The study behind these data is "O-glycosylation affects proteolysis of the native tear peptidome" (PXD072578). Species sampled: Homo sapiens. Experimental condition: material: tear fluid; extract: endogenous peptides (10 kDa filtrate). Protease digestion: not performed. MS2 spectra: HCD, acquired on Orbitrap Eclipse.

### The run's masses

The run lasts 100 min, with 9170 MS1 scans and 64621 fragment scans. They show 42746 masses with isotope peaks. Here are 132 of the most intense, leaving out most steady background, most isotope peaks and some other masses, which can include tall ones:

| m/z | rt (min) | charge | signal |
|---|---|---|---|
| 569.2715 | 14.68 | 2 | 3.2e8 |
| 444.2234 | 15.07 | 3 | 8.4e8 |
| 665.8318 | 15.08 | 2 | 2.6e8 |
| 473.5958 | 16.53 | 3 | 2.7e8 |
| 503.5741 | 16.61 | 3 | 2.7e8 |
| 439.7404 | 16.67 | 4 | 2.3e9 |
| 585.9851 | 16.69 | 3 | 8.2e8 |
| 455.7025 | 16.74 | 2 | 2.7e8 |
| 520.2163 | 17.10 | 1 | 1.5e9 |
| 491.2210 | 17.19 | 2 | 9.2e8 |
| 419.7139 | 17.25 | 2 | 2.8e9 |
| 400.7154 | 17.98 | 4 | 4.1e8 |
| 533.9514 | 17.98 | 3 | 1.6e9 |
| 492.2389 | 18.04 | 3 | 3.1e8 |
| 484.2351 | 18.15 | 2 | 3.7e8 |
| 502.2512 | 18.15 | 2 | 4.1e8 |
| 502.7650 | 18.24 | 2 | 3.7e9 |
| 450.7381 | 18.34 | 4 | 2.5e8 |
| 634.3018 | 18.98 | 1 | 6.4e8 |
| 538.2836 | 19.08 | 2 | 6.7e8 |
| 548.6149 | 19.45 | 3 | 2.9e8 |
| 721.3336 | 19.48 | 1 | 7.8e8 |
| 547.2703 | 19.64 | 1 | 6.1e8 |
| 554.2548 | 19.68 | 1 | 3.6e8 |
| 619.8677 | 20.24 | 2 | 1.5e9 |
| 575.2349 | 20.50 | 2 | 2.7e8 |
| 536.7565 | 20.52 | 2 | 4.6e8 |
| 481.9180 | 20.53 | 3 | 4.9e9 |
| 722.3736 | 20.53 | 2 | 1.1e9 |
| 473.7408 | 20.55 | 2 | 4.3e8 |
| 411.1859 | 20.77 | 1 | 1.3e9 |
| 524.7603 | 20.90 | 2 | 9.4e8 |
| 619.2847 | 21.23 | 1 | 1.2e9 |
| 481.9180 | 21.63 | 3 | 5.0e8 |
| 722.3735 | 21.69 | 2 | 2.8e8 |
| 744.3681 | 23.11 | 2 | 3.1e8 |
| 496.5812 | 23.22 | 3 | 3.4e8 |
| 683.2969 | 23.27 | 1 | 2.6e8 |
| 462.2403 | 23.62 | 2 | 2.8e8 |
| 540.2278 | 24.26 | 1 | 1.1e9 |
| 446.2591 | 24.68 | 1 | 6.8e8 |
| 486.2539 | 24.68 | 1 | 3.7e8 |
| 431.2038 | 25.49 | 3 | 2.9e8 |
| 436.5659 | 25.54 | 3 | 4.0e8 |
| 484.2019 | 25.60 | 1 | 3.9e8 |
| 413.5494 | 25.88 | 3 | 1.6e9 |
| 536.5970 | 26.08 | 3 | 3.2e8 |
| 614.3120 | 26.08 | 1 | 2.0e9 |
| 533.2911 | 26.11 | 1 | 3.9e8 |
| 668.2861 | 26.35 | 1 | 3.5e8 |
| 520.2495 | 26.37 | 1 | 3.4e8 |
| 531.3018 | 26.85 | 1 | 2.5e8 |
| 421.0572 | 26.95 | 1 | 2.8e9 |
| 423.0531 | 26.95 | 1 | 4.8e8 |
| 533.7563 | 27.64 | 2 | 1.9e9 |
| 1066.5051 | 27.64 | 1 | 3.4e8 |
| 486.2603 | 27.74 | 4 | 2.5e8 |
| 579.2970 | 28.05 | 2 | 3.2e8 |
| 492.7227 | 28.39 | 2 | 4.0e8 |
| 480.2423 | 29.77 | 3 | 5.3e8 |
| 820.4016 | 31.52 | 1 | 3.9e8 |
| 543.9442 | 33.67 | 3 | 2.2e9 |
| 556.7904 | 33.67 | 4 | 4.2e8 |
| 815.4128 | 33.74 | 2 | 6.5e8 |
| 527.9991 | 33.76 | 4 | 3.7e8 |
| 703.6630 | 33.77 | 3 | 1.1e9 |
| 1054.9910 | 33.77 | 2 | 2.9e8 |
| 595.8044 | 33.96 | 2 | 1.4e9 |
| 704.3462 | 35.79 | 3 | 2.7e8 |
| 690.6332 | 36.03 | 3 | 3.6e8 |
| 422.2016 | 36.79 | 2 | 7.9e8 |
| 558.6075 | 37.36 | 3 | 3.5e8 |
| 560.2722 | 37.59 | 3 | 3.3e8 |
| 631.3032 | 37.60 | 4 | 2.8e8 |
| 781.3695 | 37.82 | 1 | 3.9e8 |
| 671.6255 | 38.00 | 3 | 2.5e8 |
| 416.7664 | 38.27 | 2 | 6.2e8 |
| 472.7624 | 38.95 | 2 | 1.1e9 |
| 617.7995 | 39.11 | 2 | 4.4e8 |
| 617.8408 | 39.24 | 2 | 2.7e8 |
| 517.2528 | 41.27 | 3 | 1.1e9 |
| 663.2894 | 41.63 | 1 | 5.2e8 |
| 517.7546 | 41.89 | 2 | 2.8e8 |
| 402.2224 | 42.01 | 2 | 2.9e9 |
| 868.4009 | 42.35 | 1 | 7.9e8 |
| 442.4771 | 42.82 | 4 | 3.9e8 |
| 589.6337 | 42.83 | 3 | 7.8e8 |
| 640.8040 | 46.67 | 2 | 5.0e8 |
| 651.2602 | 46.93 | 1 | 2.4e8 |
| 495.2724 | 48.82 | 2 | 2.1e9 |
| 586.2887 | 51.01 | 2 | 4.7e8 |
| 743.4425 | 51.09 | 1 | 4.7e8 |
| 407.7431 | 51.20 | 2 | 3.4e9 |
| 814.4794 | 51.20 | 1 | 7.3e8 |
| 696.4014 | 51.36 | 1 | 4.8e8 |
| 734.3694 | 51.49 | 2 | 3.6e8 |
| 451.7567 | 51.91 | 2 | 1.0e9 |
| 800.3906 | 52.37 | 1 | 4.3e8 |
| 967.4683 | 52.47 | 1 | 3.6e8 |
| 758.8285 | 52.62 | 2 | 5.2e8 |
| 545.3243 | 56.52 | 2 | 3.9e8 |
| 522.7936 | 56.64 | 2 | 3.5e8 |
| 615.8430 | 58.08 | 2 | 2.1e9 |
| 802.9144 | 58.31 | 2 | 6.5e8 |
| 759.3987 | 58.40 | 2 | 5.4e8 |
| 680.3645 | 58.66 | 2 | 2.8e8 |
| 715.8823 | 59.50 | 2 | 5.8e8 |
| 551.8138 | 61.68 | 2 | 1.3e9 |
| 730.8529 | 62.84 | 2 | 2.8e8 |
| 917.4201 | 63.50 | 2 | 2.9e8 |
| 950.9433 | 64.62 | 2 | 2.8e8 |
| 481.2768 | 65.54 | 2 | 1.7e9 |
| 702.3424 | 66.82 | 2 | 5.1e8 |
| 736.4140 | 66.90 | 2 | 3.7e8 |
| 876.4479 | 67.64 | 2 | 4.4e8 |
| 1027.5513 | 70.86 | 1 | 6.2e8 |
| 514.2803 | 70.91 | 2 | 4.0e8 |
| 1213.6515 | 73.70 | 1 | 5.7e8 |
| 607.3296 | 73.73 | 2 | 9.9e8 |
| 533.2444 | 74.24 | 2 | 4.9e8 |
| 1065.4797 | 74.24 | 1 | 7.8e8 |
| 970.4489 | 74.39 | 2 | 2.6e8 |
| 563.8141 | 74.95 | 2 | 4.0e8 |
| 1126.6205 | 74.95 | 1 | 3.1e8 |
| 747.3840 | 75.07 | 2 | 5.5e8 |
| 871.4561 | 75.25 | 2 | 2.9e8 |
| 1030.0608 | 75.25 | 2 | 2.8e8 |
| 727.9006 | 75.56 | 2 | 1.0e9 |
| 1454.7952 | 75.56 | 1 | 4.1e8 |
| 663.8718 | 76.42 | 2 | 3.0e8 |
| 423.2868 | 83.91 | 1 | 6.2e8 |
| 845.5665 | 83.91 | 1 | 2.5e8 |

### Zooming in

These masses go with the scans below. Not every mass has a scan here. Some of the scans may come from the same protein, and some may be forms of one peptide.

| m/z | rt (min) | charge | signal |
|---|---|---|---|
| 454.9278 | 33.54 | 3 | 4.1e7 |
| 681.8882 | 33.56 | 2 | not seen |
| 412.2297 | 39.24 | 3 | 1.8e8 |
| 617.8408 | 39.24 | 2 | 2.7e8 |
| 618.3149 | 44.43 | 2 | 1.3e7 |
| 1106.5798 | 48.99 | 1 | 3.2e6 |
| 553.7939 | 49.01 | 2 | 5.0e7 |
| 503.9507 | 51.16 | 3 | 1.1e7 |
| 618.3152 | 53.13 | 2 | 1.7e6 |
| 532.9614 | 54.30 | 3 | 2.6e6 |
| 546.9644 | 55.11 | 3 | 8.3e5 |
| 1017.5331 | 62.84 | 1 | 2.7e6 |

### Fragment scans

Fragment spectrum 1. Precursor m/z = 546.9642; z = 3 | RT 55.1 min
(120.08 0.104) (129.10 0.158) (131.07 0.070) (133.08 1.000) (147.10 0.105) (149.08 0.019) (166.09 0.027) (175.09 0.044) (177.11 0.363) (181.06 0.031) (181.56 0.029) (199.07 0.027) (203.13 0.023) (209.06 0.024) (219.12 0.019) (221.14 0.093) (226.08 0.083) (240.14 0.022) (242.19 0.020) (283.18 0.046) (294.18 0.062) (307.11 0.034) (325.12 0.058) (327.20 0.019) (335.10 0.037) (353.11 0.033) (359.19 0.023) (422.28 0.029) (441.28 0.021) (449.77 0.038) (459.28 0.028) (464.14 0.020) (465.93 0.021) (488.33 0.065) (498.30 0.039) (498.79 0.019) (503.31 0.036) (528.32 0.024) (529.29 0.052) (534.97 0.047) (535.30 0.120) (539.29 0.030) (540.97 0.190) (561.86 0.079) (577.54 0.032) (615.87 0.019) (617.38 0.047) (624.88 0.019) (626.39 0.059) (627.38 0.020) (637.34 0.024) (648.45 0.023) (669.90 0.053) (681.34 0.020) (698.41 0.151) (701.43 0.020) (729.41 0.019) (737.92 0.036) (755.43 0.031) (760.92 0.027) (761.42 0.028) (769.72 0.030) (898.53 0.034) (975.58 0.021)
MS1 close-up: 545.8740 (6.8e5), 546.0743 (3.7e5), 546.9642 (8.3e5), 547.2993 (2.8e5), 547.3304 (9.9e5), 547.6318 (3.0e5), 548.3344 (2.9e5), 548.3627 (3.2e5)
Candidates:
1) ENGSEFAQKLLKKF: 0.99
Identified fragments: imm(F) = 120.08, y1 = 166.09, y3-NH3^2+ = 203.13, b2-H2O = 226.08, y2 = 294.18, y3 = 422.28, y8^2+ = 488.33, precursor-H2O^3+ = 540.97, y9^2+ = 561.86, y10-H2O^2+ = 617.38, y10^2+ = 626.39, y5 = 648.45, y11^2+ = 669.90, y12^2+ = 698.41, y13^2+ = 755.43

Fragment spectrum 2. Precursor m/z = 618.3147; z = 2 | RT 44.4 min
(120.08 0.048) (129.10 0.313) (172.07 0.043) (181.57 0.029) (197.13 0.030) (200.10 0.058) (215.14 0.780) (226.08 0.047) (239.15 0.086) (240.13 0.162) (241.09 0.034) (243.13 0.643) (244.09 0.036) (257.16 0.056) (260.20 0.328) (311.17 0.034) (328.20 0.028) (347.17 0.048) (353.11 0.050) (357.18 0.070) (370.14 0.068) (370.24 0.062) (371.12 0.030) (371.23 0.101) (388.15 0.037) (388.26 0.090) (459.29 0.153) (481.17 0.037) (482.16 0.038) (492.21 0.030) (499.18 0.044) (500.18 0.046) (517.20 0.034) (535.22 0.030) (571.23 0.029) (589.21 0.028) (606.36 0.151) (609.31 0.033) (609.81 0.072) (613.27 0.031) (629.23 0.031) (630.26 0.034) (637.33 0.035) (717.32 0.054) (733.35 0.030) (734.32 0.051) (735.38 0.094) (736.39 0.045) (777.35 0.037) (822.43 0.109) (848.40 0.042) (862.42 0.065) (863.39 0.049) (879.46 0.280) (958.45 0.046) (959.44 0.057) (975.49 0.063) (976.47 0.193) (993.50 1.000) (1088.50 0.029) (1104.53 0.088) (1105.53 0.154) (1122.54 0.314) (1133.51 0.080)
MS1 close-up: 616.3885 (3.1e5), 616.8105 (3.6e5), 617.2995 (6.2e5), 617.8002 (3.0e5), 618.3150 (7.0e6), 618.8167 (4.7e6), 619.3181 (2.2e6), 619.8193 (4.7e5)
Candidates:
1) IENGSEFAQKL: 0.99
Identified fragments: imm(F) = 120.08, internal NG = 172.07, internal AQ = 200.10, a2 = 215.14, internal EN-H2O = 226.08, b2 = 243.13, internal EN = 244.09, internal QK = 257.16, y2 = 260.20, internal AQK = 328.20, internal FAQ = 347.17, b3 = 357.18, y3-H2O = 370.24, y3-NH3 = 371.23, internal ENGS = 388.15, y3 = 388.26, y4 = 459.29, y5 = 606.36, precursor-H2O^2+ = 609.31, precursor-NH3^2+ = 609.81, y7 = 822.43, y8 = 879.46, y9-H2O = 975.49, y9-NH3 = 976.47, y9 = 993.50, b10 = 1104.53, y10-NH3 = 1105.53, y10 = 1122.54

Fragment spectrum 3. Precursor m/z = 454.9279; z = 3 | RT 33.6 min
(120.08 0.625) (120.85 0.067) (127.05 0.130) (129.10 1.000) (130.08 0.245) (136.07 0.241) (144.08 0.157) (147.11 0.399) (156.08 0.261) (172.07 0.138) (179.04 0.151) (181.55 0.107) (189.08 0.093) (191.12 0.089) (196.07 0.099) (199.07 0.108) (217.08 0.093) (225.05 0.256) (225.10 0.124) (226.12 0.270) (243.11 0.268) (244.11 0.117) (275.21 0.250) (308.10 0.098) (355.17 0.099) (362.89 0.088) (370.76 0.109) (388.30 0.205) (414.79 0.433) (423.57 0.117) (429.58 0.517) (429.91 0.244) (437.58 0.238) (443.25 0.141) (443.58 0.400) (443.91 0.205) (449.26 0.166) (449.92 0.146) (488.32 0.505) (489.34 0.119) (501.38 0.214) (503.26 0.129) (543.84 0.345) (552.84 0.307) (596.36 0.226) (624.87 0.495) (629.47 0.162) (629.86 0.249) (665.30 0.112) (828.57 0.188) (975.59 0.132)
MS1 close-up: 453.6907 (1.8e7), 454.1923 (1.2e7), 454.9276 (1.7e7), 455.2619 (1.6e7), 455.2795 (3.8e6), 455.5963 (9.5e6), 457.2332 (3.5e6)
Candidates:
1) NGSEFAQKLLKK: 0.99
Identified fragments: imm(F) = 120.08, y1-H2O = 129.10, y1-NH3 = 130.08, a2 = 144.08, y1 = 147.11, b2 = 172.07, y2 = 275.21, y6-NH3^2+ = 370.76, y3 = 388.30, y7^2+ = 414.79, y8^2+ = 488.32, y4 = 501.38, y9-H2O^2+ = 543.84, y9^2+ = 552.84, y10^2+ = 596.36, y11^2+ = 624.87, y5 = 629.47, y7 = 828.57

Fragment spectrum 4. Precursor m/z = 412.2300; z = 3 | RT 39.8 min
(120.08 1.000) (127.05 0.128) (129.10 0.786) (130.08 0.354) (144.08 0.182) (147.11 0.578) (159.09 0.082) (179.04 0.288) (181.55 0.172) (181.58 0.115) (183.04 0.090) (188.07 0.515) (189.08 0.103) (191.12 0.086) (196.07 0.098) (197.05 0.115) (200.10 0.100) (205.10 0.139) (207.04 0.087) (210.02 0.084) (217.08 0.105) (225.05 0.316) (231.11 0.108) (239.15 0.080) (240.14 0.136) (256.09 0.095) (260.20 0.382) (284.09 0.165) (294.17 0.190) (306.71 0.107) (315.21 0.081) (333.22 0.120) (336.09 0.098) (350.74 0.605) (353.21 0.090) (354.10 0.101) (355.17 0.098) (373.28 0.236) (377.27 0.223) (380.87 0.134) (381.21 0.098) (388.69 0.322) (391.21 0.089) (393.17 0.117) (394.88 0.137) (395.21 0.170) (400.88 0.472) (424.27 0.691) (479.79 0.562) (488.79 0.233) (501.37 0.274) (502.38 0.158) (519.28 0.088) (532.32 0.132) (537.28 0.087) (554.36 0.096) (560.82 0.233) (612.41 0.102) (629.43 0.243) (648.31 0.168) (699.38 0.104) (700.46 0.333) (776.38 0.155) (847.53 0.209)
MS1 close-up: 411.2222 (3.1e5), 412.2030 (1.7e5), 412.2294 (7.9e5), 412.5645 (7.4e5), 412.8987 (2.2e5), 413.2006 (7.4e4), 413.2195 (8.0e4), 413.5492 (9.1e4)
Against scan 3, this peptide measures about 128.09 Da lighter. Shared peaks include that scan's y1. Moved by the same mass, divided by the ion's charge: that scan's y3 to 260.20 (y2 here), y4 to 373.28 (y3 here), y5 to 501.37 (y4 here), y7^2+ to 350.74 (y6^2+ here), y8^2+ to 424.27 (y7^2+ here).
Candidates:
1) NGSEFAQKLLK: 0.99
Identified fragments: imm(F) = 120.08, y1-H2O = 129.10, y1-NH3 = 130.08, a2 = 144.08, y1 = 147.11, internal AQ = 200.10, internal SE = 217.08, a3 = 231.11, y2 = 260.20, y5-NH3^2+ = 306.71, y6^2+ = 350.74, y3 = 373.28, y7^2+ = 424.27, y8-H2O^2+ = 479.79, y8^2+ = 488.79, y4 = 501.37, y9^2+ = 532.32, y10^2+ = 560.82, y5-NH3 = 612.41, y5 = 629.43, y6 = 700.46, y7 = 847.53

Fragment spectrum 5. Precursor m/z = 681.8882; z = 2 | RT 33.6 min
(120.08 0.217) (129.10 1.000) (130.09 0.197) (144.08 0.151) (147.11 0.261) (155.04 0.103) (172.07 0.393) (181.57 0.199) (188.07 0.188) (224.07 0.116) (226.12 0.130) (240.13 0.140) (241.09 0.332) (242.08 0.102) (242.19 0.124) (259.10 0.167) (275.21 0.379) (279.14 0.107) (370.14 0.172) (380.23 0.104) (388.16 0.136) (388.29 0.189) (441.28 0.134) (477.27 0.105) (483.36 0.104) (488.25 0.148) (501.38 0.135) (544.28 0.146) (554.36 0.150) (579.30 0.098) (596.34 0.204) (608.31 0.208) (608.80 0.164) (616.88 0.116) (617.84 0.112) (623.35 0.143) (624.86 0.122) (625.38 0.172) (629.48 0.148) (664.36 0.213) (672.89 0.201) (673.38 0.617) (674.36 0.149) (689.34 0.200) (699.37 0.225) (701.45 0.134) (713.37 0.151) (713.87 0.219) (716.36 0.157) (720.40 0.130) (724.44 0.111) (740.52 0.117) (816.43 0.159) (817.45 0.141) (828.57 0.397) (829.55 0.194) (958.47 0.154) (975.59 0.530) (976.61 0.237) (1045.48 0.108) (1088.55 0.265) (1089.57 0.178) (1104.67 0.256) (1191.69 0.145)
The same neutral mass as scan 3, at another charge and at about the same time. Recurring here: scan 3's b2, y1, y2, y3, y4, y5, y7 and y11^2+.
Candidates:
1) NGSEFAQKLLKK: 0.99
Identified fragments: imm(F) = 120.08, y1-H2O = 129.10, y1-NH3 = 130.09, a2 = 144.08, y1 = 147.11, b2-NH3 = 155.04, b2 = 172.07, b3-H2O = 241.09, b3 = 259.10, y2 = 275.21, b4-H2O = 370.14, y3 = 388.29, internal AQKL = 441.28, y4-H2O = 483.36, b9^2+ = 488.25, y4 = 501.38, y11^2+ = 624.86, y5 = 629.48, precursor-H2O^2+ = 672.89, precursor-NH3^2+ = 673.38, y7 = 828.57, b9-NH3 = 958.47, y9 = 1104.67, y10 = 1191.69

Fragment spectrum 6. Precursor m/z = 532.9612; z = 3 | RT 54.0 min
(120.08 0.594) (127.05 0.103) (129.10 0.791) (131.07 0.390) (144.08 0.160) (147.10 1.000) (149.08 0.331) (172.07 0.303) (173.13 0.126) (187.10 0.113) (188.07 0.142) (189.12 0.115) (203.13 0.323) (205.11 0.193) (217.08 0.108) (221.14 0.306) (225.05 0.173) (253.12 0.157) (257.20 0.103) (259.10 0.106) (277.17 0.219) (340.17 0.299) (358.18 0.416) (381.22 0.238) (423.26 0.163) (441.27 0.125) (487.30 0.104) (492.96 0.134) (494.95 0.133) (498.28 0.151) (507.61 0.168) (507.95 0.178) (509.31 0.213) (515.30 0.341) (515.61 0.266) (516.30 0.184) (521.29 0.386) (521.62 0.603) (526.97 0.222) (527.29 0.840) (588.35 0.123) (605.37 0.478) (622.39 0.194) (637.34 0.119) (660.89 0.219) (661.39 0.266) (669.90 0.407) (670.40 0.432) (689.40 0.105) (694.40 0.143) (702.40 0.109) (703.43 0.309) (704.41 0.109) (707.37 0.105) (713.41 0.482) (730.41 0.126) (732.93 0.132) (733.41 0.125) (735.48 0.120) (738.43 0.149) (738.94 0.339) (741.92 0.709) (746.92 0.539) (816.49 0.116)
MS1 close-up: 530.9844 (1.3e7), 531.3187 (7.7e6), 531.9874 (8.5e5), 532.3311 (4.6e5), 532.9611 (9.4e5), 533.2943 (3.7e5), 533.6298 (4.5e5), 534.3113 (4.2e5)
Against scan 3, the neutral mass is about 234.10 Da heavier. Shared peaks include that scan's b2. Shifted by that mass, divided by the ion's charge: that scan's y1 to 381.22 (y3 here), y2 to 509.31 (y4 here), y3 to 622.39 (y5 here), y4 to 735.48 (y6 here), y8^2+ to 605.37 (y10^2+ here).
Candidates:
1) NGSEFAQKLLKKFS: 0.99
Identified fragments: imm(F) = 120.08, a2 = 144.08, b2 = 172.07, y2 = 253.12, b3 = 259.10, y3 = 381.22, y13^3+ = 494.95, y4 = 509.31, precursor-H2O^3+ = 526.97, precursor-NH3^3+ = 527.29, y10^2+ = 605.37, y5 = 622.39, y11-H2O^2+ = 660.89, y11-NH3^2+ = 661.39, y11^2+ = 669.90, y12-H2O^2+ = 704.41, y12^2+ = 713.41, y13-H2O^2+ = 732.93, y13-NH3^2+ = 733.41, y6 = 735.48, y13^2+ = 741.92

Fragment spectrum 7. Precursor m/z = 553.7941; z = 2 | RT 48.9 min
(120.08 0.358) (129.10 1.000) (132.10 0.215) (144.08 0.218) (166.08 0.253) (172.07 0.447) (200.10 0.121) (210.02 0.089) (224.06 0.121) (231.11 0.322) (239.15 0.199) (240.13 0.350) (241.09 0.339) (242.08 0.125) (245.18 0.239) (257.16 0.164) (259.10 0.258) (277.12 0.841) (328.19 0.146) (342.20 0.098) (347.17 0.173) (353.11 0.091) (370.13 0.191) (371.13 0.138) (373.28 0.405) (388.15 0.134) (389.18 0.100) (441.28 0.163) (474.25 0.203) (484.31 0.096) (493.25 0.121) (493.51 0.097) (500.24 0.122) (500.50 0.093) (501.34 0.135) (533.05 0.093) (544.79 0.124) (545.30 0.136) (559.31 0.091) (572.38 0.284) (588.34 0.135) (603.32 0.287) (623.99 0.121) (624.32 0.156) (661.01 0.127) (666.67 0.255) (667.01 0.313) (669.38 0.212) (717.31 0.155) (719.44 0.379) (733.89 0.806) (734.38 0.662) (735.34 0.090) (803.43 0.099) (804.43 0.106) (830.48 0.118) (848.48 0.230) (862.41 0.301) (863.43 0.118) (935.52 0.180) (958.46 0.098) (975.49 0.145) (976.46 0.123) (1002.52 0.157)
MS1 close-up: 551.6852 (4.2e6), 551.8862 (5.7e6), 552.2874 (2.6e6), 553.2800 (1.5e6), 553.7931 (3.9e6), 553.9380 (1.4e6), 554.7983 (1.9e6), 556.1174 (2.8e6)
Compared with scan 4, this peptide measures about 128.09 Da lighter. Moved by the same mass: that scan's y2 to 132.10 (y1 here), y3 to 245.18 (y2 here), y4 to 373.28 (y3 here), y5 to 501.34 (y4 here), y6 to 572.38 (y5 here).
Candidates:
1) NGSEFAQKLL: 0.99
Identified fragments: imm(F) = 120.08, y1 = 132.10, a2 = 144.08, b2 = 172.07, a3 = 231.11, b3-H2O = 241.09, b3-NH3 = 242.08, y2 = 245.18, b3 = 259.10, internal AQK = 328.19, internal FAQ = 347.17, b4-H2O = 370.13, b4-NH3 = 371.13, y3 = 373.28, b4 = 388.15, y4-NH3 = 484.31, y4 = 501.34, precursor-H2O^2+ = 544.79, precursor-H2O^2+ isotope = 545.30, y5 = 572.38, y6 = 719.44, y7-H2O = 830.48, y7 = 848.48, b8 = 862.41, y8 = 935.52, b9-NH3 = 958.46, b9 = 975.49

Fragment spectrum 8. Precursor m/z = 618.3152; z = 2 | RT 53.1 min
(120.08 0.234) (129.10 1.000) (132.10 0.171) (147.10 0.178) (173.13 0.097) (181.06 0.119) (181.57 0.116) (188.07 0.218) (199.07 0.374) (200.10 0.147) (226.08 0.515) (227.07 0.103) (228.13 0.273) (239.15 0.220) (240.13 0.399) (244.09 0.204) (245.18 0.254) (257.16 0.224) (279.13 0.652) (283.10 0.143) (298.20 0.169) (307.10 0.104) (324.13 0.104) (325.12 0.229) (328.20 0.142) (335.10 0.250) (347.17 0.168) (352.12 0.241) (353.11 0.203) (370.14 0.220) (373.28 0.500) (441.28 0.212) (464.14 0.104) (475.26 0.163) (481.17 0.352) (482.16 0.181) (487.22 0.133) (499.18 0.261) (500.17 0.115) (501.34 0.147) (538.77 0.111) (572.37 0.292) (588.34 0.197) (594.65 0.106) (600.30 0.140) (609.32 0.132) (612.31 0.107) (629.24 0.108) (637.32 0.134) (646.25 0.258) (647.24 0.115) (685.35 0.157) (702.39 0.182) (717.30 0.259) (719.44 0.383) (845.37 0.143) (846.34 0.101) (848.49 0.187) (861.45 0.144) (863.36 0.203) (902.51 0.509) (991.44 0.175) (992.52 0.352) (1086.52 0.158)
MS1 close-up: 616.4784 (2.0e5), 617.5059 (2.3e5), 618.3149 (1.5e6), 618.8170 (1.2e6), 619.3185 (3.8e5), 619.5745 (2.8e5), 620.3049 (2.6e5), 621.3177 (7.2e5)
Compared with scan 7, this peptide measures about 129.04 Da heavier. Shared peaks include scan 7's y1, y2, y3, y4, y5, y6 and y7. Moved by the same mass: scan 7's b8 to 991.44 (b9 here).
Candidates:
1) ENGSEFAQKLL: 0.99
Identified fragments: imm(F) = 120.08, y1 = 132.10, b2-H2O = 226.08, b2-NH3 = 227.07, b2 = 244.09, y2 = 245.18, b3-H2O = 283.10, internal FAQ = 347.17, b4-H2O = 370.14, y3 = 373.28, internal AQKL = 441.28, internal FAQK = 475.26, b9-H2O^2+ = 487.22, b5-H2O = 499.18, y4 = 501.34, y5 = 572.37, precursor-H2O^2+ = 609.32, b6-H2O = 646.25, y6 = 719.44, y7 = 848.49, b8 = 863.36, b9 = 991.44, y9 = 992.52, b10-H2O = 1086.52

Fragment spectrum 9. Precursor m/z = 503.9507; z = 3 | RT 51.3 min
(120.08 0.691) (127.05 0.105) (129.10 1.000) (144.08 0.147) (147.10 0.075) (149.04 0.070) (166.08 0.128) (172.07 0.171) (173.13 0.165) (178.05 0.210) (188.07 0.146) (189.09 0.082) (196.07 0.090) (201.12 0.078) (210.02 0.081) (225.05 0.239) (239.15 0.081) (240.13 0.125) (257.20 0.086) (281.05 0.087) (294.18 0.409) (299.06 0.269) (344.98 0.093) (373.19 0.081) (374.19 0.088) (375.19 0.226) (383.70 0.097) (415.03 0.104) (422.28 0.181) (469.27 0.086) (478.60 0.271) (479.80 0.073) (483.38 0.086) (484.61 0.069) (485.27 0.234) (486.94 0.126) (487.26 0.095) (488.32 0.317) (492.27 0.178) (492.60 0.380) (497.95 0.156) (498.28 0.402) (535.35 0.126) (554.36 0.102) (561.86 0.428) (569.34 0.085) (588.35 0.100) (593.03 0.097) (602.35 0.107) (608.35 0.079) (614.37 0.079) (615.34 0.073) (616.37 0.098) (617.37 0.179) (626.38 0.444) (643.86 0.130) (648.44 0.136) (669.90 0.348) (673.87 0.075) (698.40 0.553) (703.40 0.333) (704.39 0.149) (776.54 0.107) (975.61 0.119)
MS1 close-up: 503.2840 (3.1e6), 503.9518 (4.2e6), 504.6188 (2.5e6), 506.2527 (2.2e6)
Against scan 6, the neutral mass is about 87.03 Da lighter. Recurring here: that scan's b2. Moved by the same mass: that scan's y2 to 166.08 (y1 here), y3 to 294.18 (y2 here), y4 to 422.28 (y3 here), y5 to 535.35 (y4 here), y6 to 648.44 (y5 here).
Candidates:
1) NGSEFAQKLLKKF: 0.99
Identified fragments: imm(F) = 120.08, a2 = 144.08, y1 = 166.08, b2 = 172.07, y2 = 294.18, y3 = 422.28, y8-NH3^2+ = 479.80, y8^2+ = 488.32, precursor-H2O^3+ = 497.95, precursor-NH3^3+ = 498.28, y4 = 535.35, y9^2+ = 561.86, y10-H2O^2+ = 617.37, y10^2+ = 626.38, y5 = 648.44, y11^2+ = 669.90, y12^2+ = 698.40, y6 = 776.54

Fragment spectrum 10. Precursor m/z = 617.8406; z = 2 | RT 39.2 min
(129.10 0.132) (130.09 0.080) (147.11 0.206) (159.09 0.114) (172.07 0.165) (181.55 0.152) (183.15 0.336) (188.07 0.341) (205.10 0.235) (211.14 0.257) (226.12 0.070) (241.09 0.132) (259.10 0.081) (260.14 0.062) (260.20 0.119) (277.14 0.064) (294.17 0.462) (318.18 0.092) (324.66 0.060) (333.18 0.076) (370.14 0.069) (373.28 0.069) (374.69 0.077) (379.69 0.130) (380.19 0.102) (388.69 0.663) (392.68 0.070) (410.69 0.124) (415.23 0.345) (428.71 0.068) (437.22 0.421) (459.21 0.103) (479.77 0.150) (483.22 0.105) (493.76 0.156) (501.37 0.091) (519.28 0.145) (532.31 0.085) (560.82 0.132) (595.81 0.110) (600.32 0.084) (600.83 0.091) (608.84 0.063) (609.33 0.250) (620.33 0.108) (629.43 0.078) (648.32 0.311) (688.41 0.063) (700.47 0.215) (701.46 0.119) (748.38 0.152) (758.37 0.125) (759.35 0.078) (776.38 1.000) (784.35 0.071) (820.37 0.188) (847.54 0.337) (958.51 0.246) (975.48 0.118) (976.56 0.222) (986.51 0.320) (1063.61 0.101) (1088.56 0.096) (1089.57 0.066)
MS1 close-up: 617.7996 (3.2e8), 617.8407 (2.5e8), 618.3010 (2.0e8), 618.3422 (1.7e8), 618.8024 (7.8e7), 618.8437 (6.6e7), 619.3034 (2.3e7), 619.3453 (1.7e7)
Same neutral mass as scan 4, at another charge. The peaks in common include scan 4's y2, y3, y4, y5, y6, y7, y9^2+ and y10^2+.
Candidates:
1) NGSEFAQKLLK: 0.99
Identified fragments: y1-H2O = 129.10, y1-NH3 = 130.09, y1 = 147.11, b2 = 172.07, b3-H2O = 241.09, b3 = 259.10, y2 = 260.20, b4-H2O = 370.14, y3 = 373.28, y4 = 501.37, y9^2+ = 532.31, y10^2+ = 560.82, precursor-H2O^2+ = 608.84, precursor-NH3^2+ = 609.33, y5 = 629.43, y6 = 700.47, y7 = 847.54, b9 = 975.48, y9 = 1063.61, b10 = 1088.56

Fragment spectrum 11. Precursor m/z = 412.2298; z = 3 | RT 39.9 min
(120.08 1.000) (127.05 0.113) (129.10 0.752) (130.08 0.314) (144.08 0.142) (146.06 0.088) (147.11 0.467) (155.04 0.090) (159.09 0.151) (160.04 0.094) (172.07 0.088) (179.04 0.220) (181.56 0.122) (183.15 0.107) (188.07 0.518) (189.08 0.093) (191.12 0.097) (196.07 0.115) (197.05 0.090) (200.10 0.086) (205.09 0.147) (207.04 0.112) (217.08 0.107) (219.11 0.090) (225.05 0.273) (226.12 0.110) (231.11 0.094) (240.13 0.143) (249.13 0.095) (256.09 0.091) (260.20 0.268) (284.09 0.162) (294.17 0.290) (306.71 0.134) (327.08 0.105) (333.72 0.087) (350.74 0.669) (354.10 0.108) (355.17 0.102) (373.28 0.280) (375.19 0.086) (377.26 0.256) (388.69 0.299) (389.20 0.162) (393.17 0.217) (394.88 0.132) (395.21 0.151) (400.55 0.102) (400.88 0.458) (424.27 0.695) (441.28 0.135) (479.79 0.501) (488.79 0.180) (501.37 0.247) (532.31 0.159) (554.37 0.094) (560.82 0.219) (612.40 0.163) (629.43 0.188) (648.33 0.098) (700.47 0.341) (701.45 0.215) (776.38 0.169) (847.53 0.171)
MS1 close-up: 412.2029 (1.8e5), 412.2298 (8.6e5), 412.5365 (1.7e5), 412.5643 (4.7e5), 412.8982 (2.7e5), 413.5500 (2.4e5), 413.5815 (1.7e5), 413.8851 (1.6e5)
The same precursor as scan 4 and at about the same time. The peaks in common include scan 4's y5, y6, y6^2+, y7, y7^2+, y8^2+, y9^2+ and y10^2+.
Candidates:
1) NGSEFAQKLLK: 0.99
Identified fragments: imm(F) = 120.08, y1-H2O = 129.10, y1-NH3 = 130.08, a2 = 144.08, y1 = 147.11, b2-NH3 = 155.04, b2 = 172.07, internal FA-CO = 191.12, internal AQ = 200.10, internal SE = 217.08, internal FA = 219.11, y2 = 260.20, y5-NH3^2+ = 306.71, y6^2+ = 350.74, y3 = 373.28, y7^2+ = 424.27, internal AQKL = 441.28, y8-H2O^2+ = 479.79, y8^2+ = 488.79, y4 = 501.37, y9^2+ = 532.31, y10^2+ = 560.82, y5-NH3 = 612.40, y5 = 629.43, y6 = 700.47, y7 = 847.53

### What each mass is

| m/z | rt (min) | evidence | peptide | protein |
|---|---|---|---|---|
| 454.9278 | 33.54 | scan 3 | NGSEFAQKLLKK | LACRT |
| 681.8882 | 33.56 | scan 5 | NGSEFAQKLLKK | LACRT |
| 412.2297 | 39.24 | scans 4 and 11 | NGSEFAQKLLK | LACRT |
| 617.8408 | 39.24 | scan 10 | NGSEFAQKLLK | LACRT |
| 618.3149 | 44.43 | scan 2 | IENGSEFAQKL | LACRT |
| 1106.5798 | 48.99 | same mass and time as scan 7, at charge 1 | NGSEFAQKLL | LACRT |
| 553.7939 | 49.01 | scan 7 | NGSEFAQKLL | LACRT |
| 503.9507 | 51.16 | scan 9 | NGSEFAQKLLKKF | LACRT |
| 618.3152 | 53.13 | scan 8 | ENGSEFAQKLL | LACRT |
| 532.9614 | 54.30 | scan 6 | NGSEFAQKLLKKFS | LACRT |
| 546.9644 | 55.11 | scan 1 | ENGSEFAQKLLKKF | LACRT |
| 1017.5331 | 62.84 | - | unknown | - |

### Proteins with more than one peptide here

- Scans 1, 2, 3, 4, 5, 6, 7, 8, 9, 10 and 11: 8 peptides of Extracellular glycoprotein lacritin (LACRT, Q9GZZ8). These scans cover residues 117-132 of its 138 residues.